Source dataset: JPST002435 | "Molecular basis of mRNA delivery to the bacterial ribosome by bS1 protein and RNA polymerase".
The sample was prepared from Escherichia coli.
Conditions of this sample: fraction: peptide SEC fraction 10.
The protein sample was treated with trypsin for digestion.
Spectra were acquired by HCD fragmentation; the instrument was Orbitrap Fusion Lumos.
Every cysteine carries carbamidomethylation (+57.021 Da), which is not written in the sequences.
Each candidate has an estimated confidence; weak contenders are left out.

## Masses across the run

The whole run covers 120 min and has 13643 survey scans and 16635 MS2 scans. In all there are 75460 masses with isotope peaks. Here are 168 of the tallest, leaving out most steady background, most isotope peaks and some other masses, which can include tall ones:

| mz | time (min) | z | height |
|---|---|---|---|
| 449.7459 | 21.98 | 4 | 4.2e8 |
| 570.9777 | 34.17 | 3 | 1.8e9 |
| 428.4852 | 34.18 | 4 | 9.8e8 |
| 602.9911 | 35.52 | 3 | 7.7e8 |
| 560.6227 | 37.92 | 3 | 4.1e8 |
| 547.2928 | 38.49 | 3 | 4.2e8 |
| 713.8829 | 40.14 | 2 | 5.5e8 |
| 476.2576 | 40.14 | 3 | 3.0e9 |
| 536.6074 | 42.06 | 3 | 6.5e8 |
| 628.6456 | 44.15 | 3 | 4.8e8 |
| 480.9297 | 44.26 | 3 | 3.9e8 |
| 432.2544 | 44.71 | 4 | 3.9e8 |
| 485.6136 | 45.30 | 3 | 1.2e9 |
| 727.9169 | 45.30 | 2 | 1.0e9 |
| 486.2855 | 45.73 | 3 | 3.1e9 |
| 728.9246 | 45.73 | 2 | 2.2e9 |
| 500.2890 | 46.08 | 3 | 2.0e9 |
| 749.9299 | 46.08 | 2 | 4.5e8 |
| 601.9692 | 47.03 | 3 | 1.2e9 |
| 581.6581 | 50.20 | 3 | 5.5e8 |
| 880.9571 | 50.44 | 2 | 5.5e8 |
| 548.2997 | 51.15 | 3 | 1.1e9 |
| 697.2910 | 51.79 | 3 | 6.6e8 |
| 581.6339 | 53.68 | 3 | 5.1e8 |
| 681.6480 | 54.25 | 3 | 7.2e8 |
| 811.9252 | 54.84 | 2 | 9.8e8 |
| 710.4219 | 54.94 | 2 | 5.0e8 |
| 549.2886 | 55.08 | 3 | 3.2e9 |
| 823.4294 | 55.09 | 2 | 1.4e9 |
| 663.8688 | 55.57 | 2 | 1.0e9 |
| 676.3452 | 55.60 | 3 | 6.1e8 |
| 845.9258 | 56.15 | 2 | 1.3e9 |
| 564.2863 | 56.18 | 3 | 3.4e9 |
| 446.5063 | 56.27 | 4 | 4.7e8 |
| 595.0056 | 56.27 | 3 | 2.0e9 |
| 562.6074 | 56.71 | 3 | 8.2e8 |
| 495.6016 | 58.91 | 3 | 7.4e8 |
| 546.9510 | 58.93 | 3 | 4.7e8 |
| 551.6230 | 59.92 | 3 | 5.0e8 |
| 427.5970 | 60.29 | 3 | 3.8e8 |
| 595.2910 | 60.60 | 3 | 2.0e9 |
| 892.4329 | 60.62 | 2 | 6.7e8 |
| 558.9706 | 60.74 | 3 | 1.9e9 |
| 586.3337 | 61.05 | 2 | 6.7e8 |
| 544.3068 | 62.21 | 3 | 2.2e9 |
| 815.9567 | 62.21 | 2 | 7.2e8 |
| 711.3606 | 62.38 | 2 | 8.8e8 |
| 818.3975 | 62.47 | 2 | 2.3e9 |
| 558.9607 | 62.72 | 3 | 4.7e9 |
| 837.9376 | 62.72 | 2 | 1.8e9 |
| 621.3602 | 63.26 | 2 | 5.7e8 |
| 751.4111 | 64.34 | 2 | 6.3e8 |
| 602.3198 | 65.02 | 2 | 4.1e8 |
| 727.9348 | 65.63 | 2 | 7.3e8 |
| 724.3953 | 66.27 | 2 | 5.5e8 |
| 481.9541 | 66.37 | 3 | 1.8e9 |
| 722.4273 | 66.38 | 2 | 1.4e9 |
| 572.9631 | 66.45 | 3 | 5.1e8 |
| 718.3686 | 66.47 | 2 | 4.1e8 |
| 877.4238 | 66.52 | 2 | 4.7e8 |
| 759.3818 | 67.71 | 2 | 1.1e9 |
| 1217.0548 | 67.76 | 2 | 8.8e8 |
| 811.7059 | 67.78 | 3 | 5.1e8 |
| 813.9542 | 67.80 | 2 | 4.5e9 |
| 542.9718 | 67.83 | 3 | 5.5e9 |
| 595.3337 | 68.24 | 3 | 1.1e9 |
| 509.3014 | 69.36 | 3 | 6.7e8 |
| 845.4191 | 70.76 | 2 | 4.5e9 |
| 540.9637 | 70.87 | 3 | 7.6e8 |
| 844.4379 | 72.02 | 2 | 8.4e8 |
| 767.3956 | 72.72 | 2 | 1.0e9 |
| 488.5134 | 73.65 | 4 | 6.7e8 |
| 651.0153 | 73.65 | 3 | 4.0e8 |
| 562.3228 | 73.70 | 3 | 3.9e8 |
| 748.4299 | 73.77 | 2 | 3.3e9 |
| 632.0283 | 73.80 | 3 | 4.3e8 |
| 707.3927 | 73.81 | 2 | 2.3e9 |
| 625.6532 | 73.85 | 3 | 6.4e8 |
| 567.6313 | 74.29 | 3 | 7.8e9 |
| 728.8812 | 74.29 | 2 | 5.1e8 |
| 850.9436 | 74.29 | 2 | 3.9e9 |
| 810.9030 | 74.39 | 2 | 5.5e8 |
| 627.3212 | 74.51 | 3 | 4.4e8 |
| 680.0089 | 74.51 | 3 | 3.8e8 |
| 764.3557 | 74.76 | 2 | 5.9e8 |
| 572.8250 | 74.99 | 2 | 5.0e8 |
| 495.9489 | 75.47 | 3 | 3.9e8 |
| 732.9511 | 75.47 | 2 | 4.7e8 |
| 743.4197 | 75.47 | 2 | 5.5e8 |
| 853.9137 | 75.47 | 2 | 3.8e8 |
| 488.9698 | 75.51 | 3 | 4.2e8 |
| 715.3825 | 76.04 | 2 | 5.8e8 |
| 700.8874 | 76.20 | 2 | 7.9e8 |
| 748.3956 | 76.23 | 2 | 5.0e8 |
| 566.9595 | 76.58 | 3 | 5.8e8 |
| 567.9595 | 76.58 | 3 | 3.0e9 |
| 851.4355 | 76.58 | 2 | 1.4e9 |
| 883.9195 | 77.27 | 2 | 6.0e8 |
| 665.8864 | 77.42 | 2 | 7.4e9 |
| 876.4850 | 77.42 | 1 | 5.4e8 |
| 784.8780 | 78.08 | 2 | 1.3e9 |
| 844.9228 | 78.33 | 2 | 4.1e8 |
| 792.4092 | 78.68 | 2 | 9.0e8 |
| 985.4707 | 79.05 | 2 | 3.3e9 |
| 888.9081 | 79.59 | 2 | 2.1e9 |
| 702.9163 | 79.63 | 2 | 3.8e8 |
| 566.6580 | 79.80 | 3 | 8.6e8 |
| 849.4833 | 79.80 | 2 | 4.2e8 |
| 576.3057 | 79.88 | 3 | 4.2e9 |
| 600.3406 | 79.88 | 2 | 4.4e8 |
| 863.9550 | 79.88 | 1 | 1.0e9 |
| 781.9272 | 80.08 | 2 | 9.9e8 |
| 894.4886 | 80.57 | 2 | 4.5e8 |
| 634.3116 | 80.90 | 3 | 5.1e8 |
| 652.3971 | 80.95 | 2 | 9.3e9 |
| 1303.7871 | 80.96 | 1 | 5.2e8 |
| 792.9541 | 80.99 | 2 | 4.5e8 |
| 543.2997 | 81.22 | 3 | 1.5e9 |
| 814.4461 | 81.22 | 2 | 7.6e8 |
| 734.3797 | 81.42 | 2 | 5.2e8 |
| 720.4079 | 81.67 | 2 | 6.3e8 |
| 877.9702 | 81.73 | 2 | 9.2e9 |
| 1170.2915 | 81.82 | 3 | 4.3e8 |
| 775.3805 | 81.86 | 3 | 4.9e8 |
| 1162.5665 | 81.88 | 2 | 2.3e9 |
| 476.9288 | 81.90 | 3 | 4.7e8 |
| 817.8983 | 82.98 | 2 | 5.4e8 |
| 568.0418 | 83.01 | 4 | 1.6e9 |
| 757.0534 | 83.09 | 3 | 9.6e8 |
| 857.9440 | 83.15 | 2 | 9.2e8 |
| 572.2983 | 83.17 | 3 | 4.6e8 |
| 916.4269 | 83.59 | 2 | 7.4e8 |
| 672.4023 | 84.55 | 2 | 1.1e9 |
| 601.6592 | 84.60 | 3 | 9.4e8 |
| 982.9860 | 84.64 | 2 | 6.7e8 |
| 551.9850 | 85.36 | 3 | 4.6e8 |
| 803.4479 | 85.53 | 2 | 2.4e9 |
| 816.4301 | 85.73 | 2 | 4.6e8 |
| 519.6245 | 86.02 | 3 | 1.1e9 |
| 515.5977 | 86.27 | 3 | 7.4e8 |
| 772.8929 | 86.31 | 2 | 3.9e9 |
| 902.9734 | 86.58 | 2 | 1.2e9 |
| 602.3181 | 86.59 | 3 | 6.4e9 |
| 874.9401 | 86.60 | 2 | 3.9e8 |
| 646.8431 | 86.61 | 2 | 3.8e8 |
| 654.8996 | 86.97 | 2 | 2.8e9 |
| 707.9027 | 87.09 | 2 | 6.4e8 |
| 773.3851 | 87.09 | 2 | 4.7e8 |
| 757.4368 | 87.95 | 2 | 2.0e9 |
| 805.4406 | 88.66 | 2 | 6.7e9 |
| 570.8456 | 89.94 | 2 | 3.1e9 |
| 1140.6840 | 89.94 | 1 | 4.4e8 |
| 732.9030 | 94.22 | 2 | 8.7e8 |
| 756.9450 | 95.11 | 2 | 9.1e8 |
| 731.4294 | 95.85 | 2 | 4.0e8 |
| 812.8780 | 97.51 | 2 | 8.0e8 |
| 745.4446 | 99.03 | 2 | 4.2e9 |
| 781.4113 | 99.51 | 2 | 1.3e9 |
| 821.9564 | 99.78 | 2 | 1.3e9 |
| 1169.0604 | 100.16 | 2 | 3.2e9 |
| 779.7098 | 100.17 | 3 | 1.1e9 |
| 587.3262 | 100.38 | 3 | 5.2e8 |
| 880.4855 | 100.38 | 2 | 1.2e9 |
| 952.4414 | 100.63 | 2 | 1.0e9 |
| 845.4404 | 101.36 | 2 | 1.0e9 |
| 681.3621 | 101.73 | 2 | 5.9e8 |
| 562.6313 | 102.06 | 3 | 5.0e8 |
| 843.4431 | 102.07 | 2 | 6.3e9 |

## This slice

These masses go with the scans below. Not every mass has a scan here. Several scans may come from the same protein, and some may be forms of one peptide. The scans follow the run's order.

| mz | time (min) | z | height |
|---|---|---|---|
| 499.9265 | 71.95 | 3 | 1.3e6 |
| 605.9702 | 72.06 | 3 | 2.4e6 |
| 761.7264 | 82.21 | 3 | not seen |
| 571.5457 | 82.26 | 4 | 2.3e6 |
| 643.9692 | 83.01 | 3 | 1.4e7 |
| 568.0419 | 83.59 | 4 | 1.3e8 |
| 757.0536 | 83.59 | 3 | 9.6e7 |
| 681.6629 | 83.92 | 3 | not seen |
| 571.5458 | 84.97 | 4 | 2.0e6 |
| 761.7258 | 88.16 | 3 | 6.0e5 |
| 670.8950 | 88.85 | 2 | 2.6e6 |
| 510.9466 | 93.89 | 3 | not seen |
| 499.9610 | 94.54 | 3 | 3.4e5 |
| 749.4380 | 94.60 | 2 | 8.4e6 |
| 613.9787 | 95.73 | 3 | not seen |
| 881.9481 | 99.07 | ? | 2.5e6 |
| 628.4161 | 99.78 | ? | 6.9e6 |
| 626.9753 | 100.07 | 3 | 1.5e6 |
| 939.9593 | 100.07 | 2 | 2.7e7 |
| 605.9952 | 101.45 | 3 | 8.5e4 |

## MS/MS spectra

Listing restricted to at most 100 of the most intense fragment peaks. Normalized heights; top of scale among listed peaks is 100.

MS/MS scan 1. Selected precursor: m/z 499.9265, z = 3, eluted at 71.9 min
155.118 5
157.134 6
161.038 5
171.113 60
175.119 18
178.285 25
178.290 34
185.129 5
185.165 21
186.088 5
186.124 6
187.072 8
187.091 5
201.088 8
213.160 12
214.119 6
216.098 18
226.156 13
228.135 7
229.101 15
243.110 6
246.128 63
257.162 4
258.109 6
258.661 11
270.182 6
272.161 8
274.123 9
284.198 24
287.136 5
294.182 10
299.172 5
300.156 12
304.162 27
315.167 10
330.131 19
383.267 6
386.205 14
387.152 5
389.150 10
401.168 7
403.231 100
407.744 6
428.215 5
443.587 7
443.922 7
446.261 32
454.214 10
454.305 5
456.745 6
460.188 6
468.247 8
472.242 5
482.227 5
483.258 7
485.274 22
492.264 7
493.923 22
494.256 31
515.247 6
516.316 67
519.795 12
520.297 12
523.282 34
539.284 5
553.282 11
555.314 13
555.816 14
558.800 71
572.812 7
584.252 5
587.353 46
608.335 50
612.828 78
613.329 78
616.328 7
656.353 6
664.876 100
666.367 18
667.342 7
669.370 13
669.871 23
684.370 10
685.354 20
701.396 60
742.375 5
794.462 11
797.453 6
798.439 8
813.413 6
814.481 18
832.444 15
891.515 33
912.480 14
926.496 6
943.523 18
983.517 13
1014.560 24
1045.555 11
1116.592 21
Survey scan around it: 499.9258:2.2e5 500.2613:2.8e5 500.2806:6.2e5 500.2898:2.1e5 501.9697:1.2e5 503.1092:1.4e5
Peak annotations:
* 246.13 = a2
* 274.12 = b2
* 294.18 = y2
* 300.16 = int(LDA)
* 389.15 = b3
* 446.26 = y7++
* 454.21 = y3
* 460.19 = b4
* 493.92 = p-H2O+++
* 494.26 = p-H2O+++ isotope
* 519.80 = y8++
* 520.30 = y8++ isotope
* 553.28 = y4
* 555.31 = y9++
* 555.82 = y9++ isotope
* 612.83 = y10++
* 613.33 = y10++ isotope
* 666.37 = y5
* 669.37 = y11++
* 794.46 = y6
* 891.52 = y7
ID: CLDAFPKLVCFK
Estimated probability: 0.99

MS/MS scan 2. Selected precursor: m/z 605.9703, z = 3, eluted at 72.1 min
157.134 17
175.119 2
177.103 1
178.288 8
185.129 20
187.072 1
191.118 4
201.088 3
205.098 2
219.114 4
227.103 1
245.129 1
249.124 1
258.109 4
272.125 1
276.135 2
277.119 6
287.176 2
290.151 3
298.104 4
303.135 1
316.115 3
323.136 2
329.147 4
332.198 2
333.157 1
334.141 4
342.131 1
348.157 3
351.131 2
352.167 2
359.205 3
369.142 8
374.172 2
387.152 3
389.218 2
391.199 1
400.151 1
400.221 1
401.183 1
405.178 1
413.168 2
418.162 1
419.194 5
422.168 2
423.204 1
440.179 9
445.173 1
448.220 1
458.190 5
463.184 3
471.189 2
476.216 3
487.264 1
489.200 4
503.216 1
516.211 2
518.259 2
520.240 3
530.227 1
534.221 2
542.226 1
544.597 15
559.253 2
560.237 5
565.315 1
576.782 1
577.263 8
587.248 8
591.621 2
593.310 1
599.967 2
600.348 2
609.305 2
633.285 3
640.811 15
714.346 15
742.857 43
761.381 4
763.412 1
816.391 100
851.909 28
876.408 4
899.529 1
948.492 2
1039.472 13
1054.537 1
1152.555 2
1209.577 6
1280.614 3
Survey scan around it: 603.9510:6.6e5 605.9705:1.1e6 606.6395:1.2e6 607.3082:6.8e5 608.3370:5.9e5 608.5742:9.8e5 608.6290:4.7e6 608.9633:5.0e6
Peak annotations:
* 157.13 = a2
* 175.12 = y1
* 177.10 = int(FG-CO)
* 185.13 = b2
* 191.12 = int(AF-CO)
* 201.09 = int(EA)
* 205.10 = int(FG)
* 219.11 = int(AF)
* 276.14 = int(AFG)
* 298.10 = int(DEA-H2O)
* 316.12 = int(DEA)
* 332.20 = b3
* 333.16 = int(GFAG)
* 352.17 = int(FGF)
* 389.22 = b4
* 423.20 = int(AFGF)
* 518.26 = y4
* 520.24 = y8++
* 544.60 = y14+++
* 576.78 = y9++
* 599.97 = p-H2O+++
* 633.29 = y5
* 640.81 = y11++
* 714.35 = b13++
* 742.86 = y13++
* 761.38 = y6
* 816.39 = y14++
* 851.91 = y15++
* 876.41 = y7
* 1039.47 = y8
* 1152.56 = y9
* 1209.58 = y10
* 1280.61 = y11
ID: LAFGFAGIYDKDEAE[Methyl]R
Estimated probability: 0.45
Other possibilities: LAFGFAGIYDKDE[Methyl]AER, probability 0.40

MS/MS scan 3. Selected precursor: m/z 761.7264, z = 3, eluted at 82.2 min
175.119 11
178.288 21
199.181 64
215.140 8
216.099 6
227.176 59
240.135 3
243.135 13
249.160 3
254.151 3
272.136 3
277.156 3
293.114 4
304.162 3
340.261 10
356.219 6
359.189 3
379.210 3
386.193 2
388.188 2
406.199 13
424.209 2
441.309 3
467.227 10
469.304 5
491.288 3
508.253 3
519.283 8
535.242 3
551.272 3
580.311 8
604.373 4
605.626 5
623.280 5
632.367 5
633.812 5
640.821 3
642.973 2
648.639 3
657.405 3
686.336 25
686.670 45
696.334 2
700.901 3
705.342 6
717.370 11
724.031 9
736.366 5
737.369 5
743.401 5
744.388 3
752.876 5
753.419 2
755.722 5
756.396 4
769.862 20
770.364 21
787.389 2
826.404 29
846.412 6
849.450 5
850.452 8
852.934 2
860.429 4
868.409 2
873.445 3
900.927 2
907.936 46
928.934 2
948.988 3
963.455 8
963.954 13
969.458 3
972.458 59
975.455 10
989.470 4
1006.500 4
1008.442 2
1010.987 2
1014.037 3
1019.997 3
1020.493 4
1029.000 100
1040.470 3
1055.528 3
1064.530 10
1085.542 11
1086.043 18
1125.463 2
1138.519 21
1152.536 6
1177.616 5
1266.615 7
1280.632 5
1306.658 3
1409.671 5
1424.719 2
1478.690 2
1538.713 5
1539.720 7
Peak annotations:
* 175.12 = y1
* 199.18 = a2
* 215.14 = int(LE-CO)
* 227.18 = b2
* 243.14 = int(LE)
* 249.16 = int(YL-CO)
* 277.16 = int(YL)
* 293.11 = int(EY)
* 304.16 = y2
* 340.26 = b3
* 356.22 = int(LLE)
* 359.19 = y5++
* 386.19 = int(LEE[Methyl])
* 388.19 = int(LEY-H2O)
* 406.20 = int(LEY)
* 441.31 = a4
* 467.23 = y3
* 469.30 = b4
* 519.28 = int(LLEY)
* 535.24 = int(EYLE)
* 580.31 = y4
* 604.37 = a5
* 632.37 = b5
* 633.81 = y9++
* 648.64 = y14+++
* 686.34 = y15+++
* 686.67 = y15+++ isotope
* 696.33 = y10-H2O++
* 705.34 = y10++
* 717.37 = y5
* 724.03 = y16+++
* 755.72 = p-H2O+++
* 769.86 = y11++
* 770.36 = y11++ isotope
* 826.40 = y12++
* 846.41 = y6
* 907.94 = y13++
* 963.46 = y14-H2O++
* 963.95 = y14-H2O++ isotope
* 972.46 = y14++
* 975.46 = y7
* 1020.00 = y15-H2O++
* 1020.49 = y15-NH3++
* 1029.00 = y15++
* 1085.54 = y16++
* 1086.04 = y16++ isotope
* 1138.52 = y8
* 1266.62 = y9
* 1409.67 = y10
* 1538.71 = y11
* 1539.72 = y11 isotope
ID: LLLEYLEE[Methyl]KYEEHLYER
Estimated probability: 0.65
Other possibilities: LLLEYLEEKYE[Methyl]EHLYER, probability 0.10; LLLEYLEEKYEE[Methyl]HLYER, probability 0.05

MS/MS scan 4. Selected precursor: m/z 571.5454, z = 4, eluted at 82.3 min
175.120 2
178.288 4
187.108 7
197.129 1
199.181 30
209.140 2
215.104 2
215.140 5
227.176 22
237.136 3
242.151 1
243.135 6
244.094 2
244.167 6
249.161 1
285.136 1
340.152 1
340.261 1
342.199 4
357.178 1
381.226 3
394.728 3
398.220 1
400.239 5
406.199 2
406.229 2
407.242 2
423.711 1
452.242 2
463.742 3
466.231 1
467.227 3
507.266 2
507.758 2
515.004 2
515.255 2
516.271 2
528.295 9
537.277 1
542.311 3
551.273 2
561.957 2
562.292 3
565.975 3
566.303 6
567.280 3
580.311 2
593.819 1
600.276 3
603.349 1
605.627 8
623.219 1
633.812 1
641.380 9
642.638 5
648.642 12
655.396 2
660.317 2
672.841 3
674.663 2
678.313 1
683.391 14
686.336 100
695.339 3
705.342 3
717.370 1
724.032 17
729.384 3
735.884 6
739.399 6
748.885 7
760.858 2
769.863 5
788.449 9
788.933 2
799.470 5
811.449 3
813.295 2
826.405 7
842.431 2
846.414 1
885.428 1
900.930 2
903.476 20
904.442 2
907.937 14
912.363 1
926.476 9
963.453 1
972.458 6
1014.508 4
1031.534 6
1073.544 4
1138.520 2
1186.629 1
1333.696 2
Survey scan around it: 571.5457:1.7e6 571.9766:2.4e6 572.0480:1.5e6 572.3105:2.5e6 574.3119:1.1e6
Peak annotations:
* 175.12 = y1
* 199.18 = a2
* 215.14 = int(LE-CO)
* 227.18 = b2
* 243.14 = int(LE)
* 340.26 = b3
* 406.20 = int(LEY)
* 423.71 = y6++
* 467.23 = y3
* 515.00 = y15++++
* 515.26 = y15++++ isotope
* 551.27 = y12+++
* 580.31 = y4
* 605.63 = y13+++
* 633.81 = y9++
* 648.64 = y14+++
* 686.34 = y15+++
* 705.34 = y10++
* 717.37 = y5
* 724.03 = y16+++
* 760.86 = y11-H2O++
* 769.86 = y11++
* 826.41 = y12++
* 846.41 = y6
* 907.94 = y13++
* 963.45 = y14-H2O++
* 972.46 = y14++
* 1138.52 = y8
ID: LLLEYLEE[Methyl]KYEEHLYER
Estimated probability: 0.80
Other possibilities: LLLEYLE[Methyl]EKYEEHLYER, probability 0.05

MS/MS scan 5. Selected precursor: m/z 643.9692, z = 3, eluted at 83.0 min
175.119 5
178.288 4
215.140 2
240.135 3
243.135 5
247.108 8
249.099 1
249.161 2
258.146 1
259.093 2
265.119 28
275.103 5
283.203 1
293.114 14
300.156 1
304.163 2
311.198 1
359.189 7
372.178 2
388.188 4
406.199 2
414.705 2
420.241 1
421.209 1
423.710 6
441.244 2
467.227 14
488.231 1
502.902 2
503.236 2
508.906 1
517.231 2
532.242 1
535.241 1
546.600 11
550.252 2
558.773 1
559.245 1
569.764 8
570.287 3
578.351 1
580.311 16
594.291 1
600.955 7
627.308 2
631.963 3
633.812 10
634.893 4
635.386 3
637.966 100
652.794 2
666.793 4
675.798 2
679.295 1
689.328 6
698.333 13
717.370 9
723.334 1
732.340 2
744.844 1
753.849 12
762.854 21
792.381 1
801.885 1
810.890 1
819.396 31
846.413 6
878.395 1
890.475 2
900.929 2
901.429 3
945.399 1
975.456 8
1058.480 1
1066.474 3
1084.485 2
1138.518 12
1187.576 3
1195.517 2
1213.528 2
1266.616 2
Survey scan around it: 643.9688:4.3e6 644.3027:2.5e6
Peak annotations:
* 175.12 = y1
* 215.14 = int(LE-CO)
* 240.14 = int(EK-H2O)
* 243.14 = int(LE)
* 258.15 = int(EK)
* 259.09 = int(EE)
* 265.12 = a2
* 275.10 = b2-H2O
* 293.11 = b2
* 304.16 = y2
* 359.19 = y5++
* 372.18 = int(LEE)
* 388.19 = b3-H2O
* 406.20 = b3
* 414.71 = y6-H2O++
* 421.21 = int(EKY)
* 423.71 = y6++
* 467.23 = y3
* 488.23 = y7++
* 508.91 = y11+++
* 517.23 = b4-H2O
* 535.24 = b4
* 546.60 = y12+++
* 550.25 = int(EEKY)
* 569.76 = y8++
* 580.31 = y4
* 600.96 = y13+++
* 633.81 = y9++
* 637.97 = p-H2O+++
* 666.79 = b10-H2O++
* 675.80 = b10++
* 689.33 = y10-H2O++
* 698.33 = y10++
* 717.37 = y5
* 723.33 = b11-H2O++
* 732.34 = b11++
* 753.85 = y11-H2O++
* 762.85 = y11++
* 792.38 = b6
* 810.89 = y12-NH3++
* 819.40 = y12++
* 846.41 = y6
* 878.40 = b13++
* 900.93 = y13++
* 901.43 = y13++ isotope
* 975.46 = y7
* 1066.47 = b8-H2O
* 1084.49 = b8
* 1138.52 = y8
* 1195.52 = b9-H2O
* 1213.53 = b9
* 1266.62 = y9
ID: EYLEEKYEEHLYER
Estimated probability: 0.99

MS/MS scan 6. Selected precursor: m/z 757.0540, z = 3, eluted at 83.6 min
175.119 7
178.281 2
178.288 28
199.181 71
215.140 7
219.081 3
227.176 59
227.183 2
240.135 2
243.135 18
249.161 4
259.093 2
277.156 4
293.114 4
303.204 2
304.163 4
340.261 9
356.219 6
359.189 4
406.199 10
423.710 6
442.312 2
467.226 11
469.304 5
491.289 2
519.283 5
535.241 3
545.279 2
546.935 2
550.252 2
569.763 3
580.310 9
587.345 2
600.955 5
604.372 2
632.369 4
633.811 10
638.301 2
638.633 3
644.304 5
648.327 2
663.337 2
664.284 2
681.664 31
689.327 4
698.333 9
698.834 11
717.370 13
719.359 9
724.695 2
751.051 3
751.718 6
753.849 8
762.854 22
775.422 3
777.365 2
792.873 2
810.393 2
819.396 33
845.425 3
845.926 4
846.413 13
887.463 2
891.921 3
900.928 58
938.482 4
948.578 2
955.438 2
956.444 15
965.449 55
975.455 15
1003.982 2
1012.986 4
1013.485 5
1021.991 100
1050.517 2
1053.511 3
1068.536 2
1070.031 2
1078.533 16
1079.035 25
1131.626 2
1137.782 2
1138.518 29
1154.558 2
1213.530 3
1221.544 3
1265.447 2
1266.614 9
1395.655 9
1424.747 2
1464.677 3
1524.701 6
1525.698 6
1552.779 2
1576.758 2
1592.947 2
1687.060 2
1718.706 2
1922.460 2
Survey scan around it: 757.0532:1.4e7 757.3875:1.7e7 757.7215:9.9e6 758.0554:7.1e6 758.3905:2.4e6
Relative to scan 5, this peptide measures about 339.25 Da heavier. The peaks in common include that scan's y8, y8++, y9, y9++, y10++, y11++, y12++ and y13++. Moved by the same mass, divided by the ion's charge: that scan's b2 to 632.37 (b5 here), b6 to 1131.63 (b9 here), b9 to 1552.78 (b12 here), b10++ to 845.43 (b13++ here).
Peak annotations:
* 175.12 = y1
* 199.18 = a2
* 215.14 = int(LE-CO)
* 227.18 = b2
* 243.14 = int(LE)
* 249.16 = int(YL-CO)
* 259.09 = int(EE)
* 277.16 = int(YL)
* 293.11 = int(EY)
* 304.16 = y2
* 340.26 = b3
* 356.22 = int(LLE)
* 359.19 = y5++
* 406.20 = int(LEY)
* 423.71 = y6++
* 467.23 = y3
* 469.30 = b4
* 519.28 = int(LLEY)
* 535.24 = int(EYLE)
* 550.25 = int(EEKY)
* 569.76 = y8++
* 580.31 = y4
* 604.37 = a5
* 632.37 = b5
* 633.81 = y9++
* 681.66 = y15+++
* 689.33 = y10-H2O++
* 698.33 = y10++
* 698.83 = y10++ isotope
* 717.37 = y5
* 719.36 = y16+++
* 751.05 = p-H2O+++
* 753.85 = y11-H2O++
* 762.85 = y11++
* 810.39 = y12-H2O++
* 819.40 = y12++
* 845.43 = b13++
* 845.93 = b13++ isotope
* 846.41 = y6
* 891.92 = y13-H2O++
* 900.93 = y13++
* 956.44 = y14-H2O++
* 965.45 = y14++
* 975.46 = y7
* 1012.99 = y15-H2O++
* 1013.49 = y15-NH3++
* 1021.99 = y15++
* 1078.53 = y16++
* 1079.04 = y16++ isotope
* 1131.63 = b9
* 1138.52 = y8
* 1266.61 = y9
* 1395.66 = y10
* 1524.70 = y11
* 1525.70 = y11 isotope
* 1552.78 = b12
ID: LLLEYLEEKYEEHLYER
Estimated probability: 0.99

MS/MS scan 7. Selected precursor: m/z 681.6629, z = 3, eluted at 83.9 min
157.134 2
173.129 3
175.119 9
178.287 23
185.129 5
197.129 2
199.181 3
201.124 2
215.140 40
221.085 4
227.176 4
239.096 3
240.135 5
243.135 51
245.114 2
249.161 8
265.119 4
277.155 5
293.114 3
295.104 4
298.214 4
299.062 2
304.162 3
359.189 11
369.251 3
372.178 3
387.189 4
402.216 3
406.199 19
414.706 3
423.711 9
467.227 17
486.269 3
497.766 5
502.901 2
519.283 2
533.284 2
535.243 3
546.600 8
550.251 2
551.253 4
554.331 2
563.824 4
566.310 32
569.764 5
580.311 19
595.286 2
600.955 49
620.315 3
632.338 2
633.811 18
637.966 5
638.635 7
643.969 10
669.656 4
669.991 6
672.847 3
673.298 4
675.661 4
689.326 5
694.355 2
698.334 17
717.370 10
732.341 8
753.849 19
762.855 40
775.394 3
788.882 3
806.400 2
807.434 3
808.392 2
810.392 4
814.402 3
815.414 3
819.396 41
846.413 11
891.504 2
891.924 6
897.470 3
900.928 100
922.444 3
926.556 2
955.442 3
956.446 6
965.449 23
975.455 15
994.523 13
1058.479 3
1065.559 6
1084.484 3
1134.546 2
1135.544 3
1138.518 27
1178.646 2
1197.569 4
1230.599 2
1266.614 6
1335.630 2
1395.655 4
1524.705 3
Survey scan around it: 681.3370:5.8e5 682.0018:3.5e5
Compared with scan 5, this peptide measures about 113.08 Da heavier. Recurring here: scan 5's y9, y9++, y10++, y11++, y12++, y12+++, y13++ and y13+++. Shifted by that mass, divided by the ion's charge: scan 5's b2 to 406.20 (b3 here), b3 to 519.28 (b4 here), b8 to 1197.57 (b9 here), b10++ to 732.34 (b11++ here), b11++ to 788.88 (b12++ here).
Peak annotations:
* 175.12 = y1
* 215.14 = a2
* 243.14 = b2
* 249.16 = int(YL-CO)
* 265.12 = int(EY-CO)
* 277.16 = int(YL)
* 293.11 = int(EY)
* 304.16 = y2
* 359.19 = y5++
* 372.18 = int(LEE)
* 387.19 = int(EEK)
* 406.20 = b3
* 414.71 = y6-H2O++
* 423.71 = y6++
* 467.23 = y3
* 519.28 = b4
* 535.24 = int(EYLE)
* 546.60 = y12+++
* 550.25 = int(EEKY)
* 569.76 = y8++
* 580.31 = y4
* 600.96 = y13+++
* 633.81 = y9++
* 643.97 = y14+++
* 675.66 = p-H2O+++
* 689.33 = y10-H2O++
* 698.33 = y10++
* 717.37 = y5
* 732.34 = b11++
* 753.85 = y11-H2O++
* 762.86 = y11++
* 788.88 = b12++
* 810.39 = y12-H2O++
* 819.40 = y12++
* 846.41 = y6
* 891.92 = y13-H2O++
* 900.93 = y13++
* 956.45 = y14-H2O++
* 965.45 = y14++
* 975.46 = y7
* 1138.52 = y8
* 1197.57 = b9
* 1266.61 = y9
* 1395.66 = y10
* 1524.71 = y11
ID: LEYLEEKYEEHLYER
Estimated probability: 0.99

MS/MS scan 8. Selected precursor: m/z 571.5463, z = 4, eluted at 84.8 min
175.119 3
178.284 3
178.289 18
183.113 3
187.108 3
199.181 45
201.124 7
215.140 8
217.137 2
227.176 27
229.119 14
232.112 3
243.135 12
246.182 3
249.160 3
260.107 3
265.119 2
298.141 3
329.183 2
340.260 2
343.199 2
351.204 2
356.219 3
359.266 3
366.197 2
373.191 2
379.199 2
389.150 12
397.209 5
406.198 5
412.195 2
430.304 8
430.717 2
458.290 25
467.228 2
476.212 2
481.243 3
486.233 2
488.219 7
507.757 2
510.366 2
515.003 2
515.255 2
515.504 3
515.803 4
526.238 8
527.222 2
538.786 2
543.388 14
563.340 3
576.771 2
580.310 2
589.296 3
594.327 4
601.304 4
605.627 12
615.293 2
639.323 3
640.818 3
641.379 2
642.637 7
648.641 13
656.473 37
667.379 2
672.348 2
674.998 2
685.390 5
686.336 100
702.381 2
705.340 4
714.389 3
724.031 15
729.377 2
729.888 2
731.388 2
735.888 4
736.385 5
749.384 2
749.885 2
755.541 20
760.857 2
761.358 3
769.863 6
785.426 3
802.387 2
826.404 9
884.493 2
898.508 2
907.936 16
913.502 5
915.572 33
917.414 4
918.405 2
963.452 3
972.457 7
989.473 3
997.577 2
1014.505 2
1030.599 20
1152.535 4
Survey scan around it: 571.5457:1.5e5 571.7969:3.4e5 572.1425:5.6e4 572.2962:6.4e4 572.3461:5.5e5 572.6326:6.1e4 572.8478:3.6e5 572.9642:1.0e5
Against scan 6, this peptide measures about 14.02 Da heavier. Recurring here: scan 6's b2, b3 and y1. Shifted by that mass, divided by the ion's charge: that scan's y3 to 481.24, y4 to 594.33, y5 to 731.39, y5++ to 366.20, y6++ to 430.72.
Peak annotations:
* 175.12 = y1
* 199.18 = a2
* 215.14 = int(LE-CO)
* 227.18 = b2
* 243.14 = int(LE)
* 340.26 = b3
* 356.22 = int(LLE)
* 366.20 = y5++
* 406.20 = int(LEY)
* 430.72 = y6++
* 481.24 = y3
* 486.23 = y7-H2O++
* 515.00 = y15++++
* 515.26 = y15++++ isotope
* 515.50 = y15++++ 2nd isotope
* 576.77 = y8++
* 594.33 = y4
* 605.63 = y13+++
* 640.82 = y9++
* 648.64 = y14+++
* 686.34 = y15+++
* 705.34 = y10++
* 724.03 = y16+++
* 731.39 = y5
* 760.86 = y11-H2O++
* 761.36 = y11-H2O++ isotope
* 769.86 = y11++
* 826.40 = y12++
* 907.94 = y13++
* 963.45 = y14-H2O++
* 972.46 = y14++
* 989.47 = y7
* 1152.54 = y8
ID: LLLEYLEEKYEEHLYE[Methyl]R
Estimated probability: 0.85

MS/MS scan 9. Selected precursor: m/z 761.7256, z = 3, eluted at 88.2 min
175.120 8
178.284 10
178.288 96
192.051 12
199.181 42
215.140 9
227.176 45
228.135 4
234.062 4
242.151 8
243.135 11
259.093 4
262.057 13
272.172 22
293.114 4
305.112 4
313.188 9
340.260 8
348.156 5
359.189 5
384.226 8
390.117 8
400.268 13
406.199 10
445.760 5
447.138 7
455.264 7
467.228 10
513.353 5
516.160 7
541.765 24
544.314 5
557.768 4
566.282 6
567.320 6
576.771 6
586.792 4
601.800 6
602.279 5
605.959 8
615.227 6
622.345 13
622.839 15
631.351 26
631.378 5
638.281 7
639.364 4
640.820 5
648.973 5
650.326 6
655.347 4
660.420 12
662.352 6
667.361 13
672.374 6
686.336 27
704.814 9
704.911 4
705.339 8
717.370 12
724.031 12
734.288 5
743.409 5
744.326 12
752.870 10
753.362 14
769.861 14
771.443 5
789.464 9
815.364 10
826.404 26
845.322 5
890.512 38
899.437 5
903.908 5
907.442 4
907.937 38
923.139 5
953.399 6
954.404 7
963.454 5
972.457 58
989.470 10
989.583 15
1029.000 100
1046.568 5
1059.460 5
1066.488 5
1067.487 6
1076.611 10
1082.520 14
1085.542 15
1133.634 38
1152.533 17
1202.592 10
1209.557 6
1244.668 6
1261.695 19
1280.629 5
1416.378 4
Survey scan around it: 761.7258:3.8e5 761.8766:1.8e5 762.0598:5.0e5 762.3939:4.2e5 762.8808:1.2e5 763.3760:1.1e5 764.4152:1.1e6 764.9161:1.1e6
Peak annotations:
* 175.12 = y1
* 199.18 = a2
* 227.18 = b2
* 340.26 = b3
* 359.19 = y5++
* 406.20 = int(LEY)
* 467.23 = y3
* 576.77 = y8++
* 640.82 = y9++
* 686.34 = y15+++
* 705.34 = y10++
* 717.37 = y5
* 724.03 = y16+++
* 769.86 = y11++
* 826.40 = y12++
* 907.94 = y13++
* 963.45 = y14-H2O++
* 972.46 = y14++
* 989.47 = y7
* 1029.00 = y15++
* 1085.54 = y16++
* 1152.53 = y8
* 1280.63 = y9
ID: LLLEYLEEKYE[Methyl]EHLYER
Estimated probability: 0.45
Other possibilities: LLLEYLEEKYEE[Methyl]HLYER, probability 0.45

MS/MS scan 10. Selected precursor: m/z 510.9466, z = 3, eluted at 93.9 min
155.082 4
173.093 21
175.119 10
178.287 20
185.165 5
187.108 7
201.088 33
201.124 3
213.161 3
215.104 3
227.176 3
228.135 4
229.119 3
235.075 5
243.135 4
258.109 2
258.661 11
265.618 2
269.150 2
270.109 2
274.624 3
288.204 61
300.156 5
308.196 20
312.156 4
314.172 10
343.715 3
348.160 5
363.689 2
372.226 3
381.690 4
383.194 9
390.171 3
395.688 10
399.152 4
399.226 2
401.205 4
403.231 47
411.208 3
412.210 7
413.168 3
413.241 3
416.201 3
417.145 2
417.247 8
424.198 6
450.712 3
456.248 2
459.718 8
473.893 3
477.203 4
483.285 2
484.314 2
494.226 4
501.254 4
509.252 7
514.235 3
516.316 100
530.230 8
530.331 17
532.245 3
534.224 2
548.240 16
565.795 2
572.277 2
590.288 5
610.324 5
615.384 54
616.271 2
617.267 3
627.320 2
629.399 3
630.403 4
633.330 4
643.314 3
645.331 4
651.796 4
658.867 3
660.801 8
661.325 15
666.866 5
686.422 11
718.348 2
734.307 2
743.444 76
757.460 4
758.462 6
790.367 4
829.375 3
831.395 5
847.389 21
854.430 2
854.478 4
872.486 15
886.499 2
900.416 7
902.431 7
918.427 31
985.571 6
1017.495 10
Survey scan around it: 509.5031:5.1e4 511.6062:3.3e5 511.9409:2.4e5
Peak annotations: none made
ID: unidentified

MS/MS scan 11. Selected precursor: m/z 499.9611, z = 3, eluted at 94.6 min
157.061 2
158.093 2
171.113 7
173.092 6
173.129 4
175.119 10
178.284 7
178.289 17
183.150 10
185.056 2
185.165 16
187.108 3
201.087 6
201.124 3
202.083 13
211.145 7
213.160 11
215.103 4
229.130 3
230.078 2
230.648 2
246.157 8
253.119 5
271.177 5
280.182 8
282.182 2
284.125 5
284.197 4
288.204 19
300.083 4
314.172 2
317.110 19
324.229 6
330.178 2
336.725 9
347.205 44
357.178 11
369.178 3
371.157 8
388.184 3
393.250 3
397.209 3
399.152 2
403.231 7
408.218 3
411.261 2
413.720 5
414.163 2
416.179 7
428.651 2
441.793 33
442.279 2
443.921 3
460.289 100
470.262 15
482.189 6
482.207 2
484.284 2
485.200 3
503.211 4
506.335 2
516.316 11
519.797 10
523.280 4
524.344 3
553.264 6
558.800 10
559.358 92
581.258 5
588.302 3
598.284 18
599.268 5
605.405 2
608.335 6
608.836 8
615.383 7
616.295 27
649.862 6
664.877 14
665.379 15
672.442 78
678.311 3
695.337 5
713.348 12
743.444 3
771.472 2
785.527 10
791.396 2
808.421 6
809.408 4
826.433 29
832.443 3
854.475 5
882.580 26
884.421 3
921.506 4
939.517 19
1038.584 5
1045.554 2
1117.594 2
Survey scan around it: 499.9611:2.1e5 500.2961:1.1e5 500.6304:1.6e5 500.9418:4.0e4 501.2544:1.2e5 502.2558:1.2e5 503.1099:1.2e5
Peak annotations:
* 158.09 = y1-NH3
* 173.09 = int(TA)
* 173.13 = int(SL-CO)
* 175.12 = y1
* 183.15 = int(LP-CO)
* 185.06 = b2-NH3
* 185.17 = int(LV-CO)
* 187.11 = int(VS)
* 201.12 = int(SL)
* 202.08 = b2
* 211.15 = int(LP)
* 213.16 = int(LV)
* 215.10 = int(DV)
* 229.13 = y2-NH3
* 230.08 = int(ND)
* 230.65 = y4++
* 246.16 = y2
* 271.18 = y5-H2O++
* 280.18 = y5++
* 300.08 = b3-NH3
* 317.11 = b3
* 324.23 = int(LPI)
* 330.18 = y3-NH3
* 336.73 = y6++
* 347.21 = y3
* 388.18 = a4
* 399.15 = b4-NH3
* 411.26 = int(SLPI)
* 416.18 = b4
* 441.79 = y8++
* 442.28 = y4-H2O
* 460.29 = y4
* 485.20 = b5-H2O
* 503.21 = b5
* 559.36 = y5
* 588.30 = a6
* 598.28 = b6-H2O
* 599.27 = b6-NH3
* 616.30 = b6
* 672.44 = y6
* 695.34 = b7-H2O
* 713.35 = b7
* 785.53 = y7
* 808.42 = b8-H2O
* 809.41 = b8-NH3
* 826.43 = b8
* 882.58 = y8
* 921.51 = b9-H2O
* 939.52 = b9
* 1038.58 = b10
ID: SNDVSLPILVLTAR
Estimated probability: 0.99

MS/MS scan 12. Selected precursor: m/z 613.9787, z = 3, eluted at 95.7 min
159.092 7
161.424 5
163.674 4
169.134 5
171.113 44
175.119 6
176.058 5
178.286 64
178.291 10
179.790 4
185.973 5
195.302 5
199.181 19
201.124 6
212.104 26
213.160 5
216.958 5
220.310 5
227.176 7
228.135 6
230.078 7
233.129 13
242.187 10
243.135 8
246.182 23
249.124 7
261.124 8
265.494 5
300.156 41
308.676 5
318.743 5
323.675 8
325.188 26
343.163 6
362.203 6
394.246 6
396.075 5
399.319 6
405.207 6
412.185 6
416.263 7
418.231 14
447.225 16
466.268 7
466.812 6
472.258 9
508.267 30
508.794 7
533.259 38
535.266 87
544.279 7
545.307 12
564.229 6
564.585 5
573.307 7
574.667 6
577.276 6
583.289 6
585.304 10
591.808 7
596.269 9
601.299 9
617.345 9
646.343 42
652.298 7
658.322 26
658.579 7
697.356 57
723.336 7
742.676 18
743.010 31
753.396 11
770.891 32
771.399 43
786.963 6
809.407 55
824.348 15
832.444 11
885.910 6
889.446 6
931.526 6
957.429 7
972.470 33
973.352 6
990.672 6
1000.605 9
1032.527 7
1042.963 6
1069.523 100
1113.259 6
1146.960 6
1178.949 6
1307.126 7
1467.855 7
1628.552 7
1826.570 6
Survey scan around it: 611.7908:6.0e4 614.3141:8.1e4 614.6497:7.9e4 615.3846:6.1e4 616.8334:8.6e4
Peak annotations:
* 171.11 = b2
* 212.10 = int(PN)
* 228.14 = int(NL)
* 233.13 = int(PY-CO)
* 243.14 = int(LE)
* 246.18 = y2
* 261.12 = int(PY)
* 300.16 = b3
* 323.68 = y6++
* 325.19 = int(PNL)
* 405.21 = y7++
* 418.23 = y4
* 447.23 = b4
* 472.26 = int(FPNL)
* 533.26 = y5
* 535.27 = y9++
* 544.28 = b5
* 583.29 = y10-NH3++
* 585.30 = int(PNLPY)
* 591.81 = y10++
* 646.34 = y6
* 652.30 = int(PYYID)
* 658.32 = b6
* 697.36 = y12++
* 753.40 = b7-H2O
* 770.89 = y13++
* 771.40 = b7
* 809.41 = y7
* 972.47 = y8
* 1069.52 = y9
ID: GLEFPNLPYYIDGDVK
Estimated probability: 0.99

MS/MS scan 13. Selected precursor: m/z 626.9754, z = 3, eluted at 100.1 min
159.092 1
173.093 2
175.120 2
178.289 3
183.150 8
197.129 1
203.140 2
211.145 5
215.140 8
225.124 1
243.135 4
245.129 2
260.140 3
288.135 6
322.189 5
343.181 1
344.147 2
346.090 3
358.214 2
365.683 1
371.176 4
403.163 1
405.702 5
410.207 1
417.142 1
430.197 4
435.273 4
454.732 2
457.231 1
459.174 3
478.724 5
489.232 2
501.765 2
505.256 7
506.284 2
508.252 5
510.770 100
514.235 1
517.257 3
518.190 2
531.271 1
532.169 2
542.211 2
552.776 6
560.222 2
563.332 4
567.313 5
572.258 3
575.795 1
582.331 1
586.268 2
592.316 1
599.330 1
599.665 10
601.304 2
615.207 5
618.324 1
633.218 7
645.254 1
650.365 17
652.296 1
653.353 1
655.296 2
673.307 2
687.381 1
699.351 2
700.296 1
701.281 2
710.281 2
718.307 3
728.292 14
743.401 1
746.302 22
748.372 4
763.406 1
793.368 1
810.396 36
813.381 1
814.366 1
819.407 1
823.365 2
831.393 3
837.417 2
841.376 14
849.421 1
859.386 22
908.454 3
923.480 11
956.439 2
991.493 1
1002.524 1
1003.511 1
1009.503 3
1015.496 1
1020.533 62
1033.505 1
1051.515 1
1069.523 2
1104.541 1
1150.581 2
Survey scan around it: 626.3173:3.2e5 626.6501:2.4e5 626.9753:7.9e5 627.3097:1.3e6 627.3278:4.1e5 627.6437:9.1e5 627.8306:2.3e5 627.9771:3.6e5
Peak annotations:
* 159.09 = Imm-W
* 175.12 = y1
* 183.15 = int(LP-CO)
* 211.15 = int(LP)
* 260.14 = a2
* 288.14 = b2
* 322.19 = y2
* 344.15 = int(DDL)
* 346.09 = int(DDD)
* 371.18 = int(PLC)
* 403.16 = b3
* 405.70 = y6++
* 417.14 = int(WDD)
* 435.27 = y3
* 457.23 = int(DDLL)
* 459.17 = int(DDDL)
* 501.77 = y8-H2O++
* 510.77 = y8++
* 518.19 = b4
* 532.17 = int(WDDD)
* 563.33 = y4
* 567.31 = y9++
* 586.27 = int(PLCSQ)
* 615.21 = b5-H2O
* 633.22 = b5
* 650.37 = y5
* 699.35 = int(PLCSQI)
* 718.31 = a6
* 728.29 = b6-H2O
* 746.30 = b6
* 793.37 = y6-NH3
* 810.40 = y6
* 831.39 = a7
* 841.38 = b7-H2O
* 859.39 = b7
* 923.48 = y7
* 956.44 = b8
* 1002.52 = y8-H2O
* 1003.51 = y8-NH3
* 1020.53 = y8
* 1051.52 = b9-H2O
* 1069.52 = b9
ID: TWDDDLLPLCSQIFR
Estimated probability: 0.99

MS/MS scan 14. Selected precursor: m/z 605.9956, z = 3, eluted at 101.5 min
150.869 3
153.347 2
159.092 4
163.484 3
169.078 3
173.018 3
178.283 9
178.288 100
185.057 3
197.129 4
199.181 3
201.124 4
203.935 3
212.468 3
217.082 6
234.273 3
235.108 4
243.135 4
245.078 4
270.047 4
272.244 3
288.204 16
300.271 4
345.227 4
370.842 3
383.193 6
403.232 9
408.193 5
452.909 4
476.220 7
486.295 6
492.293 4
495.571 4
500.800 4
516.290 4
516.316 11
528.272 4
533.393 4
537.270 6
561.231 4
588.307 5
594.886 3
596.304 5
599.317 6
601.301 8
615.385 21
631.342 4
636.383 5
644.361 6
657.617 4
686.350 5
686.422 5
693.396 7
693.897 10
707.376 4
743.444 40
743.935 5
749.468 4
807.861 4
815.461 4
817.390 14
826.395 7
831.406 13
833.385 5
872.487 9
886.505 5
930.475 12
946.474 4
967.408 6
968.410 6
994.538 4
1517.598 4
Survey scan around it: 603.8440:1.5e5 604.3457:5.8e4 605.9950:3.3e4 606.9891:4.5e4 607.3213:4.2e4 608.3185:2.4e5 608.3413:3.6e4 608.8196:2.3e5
Peak annotations:
* 235.11 = b4-NH3++
* 288.20 = y2
* 403.23 = y3
* 516.32 = y4
* 537.27 = b9++
* 599.32 = b5
* 601.30 = b11++
* 615.39 = y5
* 686.35 = b6
* 686.42 = y6
* 707.38 = b13++
* 743.44 = y7
* 817.39 = b7
* 886.51 = y8
* 930.48 = b8
ID: ERAEISMLE[Methyl]GAVLDIR
Estimated probability: 0.90

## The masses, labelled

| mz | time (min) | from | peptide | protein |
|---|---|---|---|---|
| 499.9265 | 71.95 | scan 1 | CLDAFPKLVCFK | Glutathione S-transferase class-mu 26 kDa isozyme (P08515) |
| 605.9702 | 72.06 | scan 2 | LAFGFAGIYDKDEAE[Methyl]R (site uncertain) | Phage recombination protein Bet (A0A0H3JHA6) |
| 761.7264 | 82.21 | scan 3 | LLLEYLEE[Methyl]KYEEHLYER (site uncertain) | Glutathione S-transferase class-mu 26 kDa isozyme (P08515) |
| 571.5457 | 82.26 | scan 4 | LLLEYLEE[Methyl]KYEEHLYER (site uncertain) | Glutathione S-transferase class-mu 26 kDa isozyme (P08515) |
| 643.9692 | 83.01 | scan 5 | EYLEEKYEEHLYER | Glutathione S-transferase class-mu 26 kDa isozyme (P08515) |
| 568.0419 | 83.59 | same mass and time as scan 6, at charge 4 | LLLEYLEEKYEEHLYER | Glutathione S-transferase class-mu 26 kDa isozyme (P08515) |
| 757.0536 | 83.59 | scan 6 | LLLEYLEEKYEEHLYER | Glutathione S-transferase class-mu 26 kDa isozyme (P08515) |
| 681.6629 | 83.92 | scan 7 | LEYLEEKYEEHLYER | Glutathione S-transferase class-mu 26 kDa isozyme (P08515) |
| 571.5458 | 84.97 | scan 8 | LLLEYLEEKYEEHLYE[Methyl]R | Glutathione S-transferase class-mu 26 kDa isozyme (P08515) |
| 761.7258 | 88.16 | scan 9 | LLLEYLEEKYE[Methyl]EHLYER (site uncertain) | Glutathione S-transferase class-mu 26 kDa isozyme (P08515) |
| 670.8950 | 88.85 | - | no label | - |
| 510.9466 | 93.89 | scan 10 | no label | - |
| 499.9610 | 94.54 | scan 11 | SNDVSLPILVLTAR | phoP |
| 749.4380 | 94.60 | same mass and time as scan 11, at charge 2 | SNDVSLPILVLTAR | phoP |
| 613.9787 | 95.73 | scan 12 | GLEFPNLPYYIDGDVK | Glutathione S-transferase class-mu 26 kDa isozyme (P08515) |
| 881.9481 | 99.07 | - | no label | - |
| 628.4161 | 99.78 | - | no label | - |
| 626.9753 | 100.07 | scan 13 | TWDDDLLPLCSQIFR | Phage recombination protein Bet (A0A0H3JHA6) |
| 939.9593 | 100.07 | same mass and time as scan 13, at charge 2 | TWDDDLLPLCSQIFR | Phage recombination protein Bet (A0A0H3JHA6) |
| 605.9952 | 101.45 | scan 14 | ERAEISMLE[Methyl]GAVLDIR | Glutathione S-transferase class-mu 26 kDa isozyme (P08515) |

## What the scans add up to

- Scans 1, 3, 4, 5, 6, 7, 8, 9, 12 and 14: 6 peptides of Glutathione S-transferase class-mu 26 kDa isozyme (P08515, Schistosoma japonicum). These scans cover residues 19-35, 49-64, 88-103 and 169-180 of its 218 residues.
- Scans 2 and 13: 2 peptides of Phage recombination protein Bet (ECs_1175, A0A0H3JHA6). These scans cover residues 162-177 and 215-229 of its 261 residues.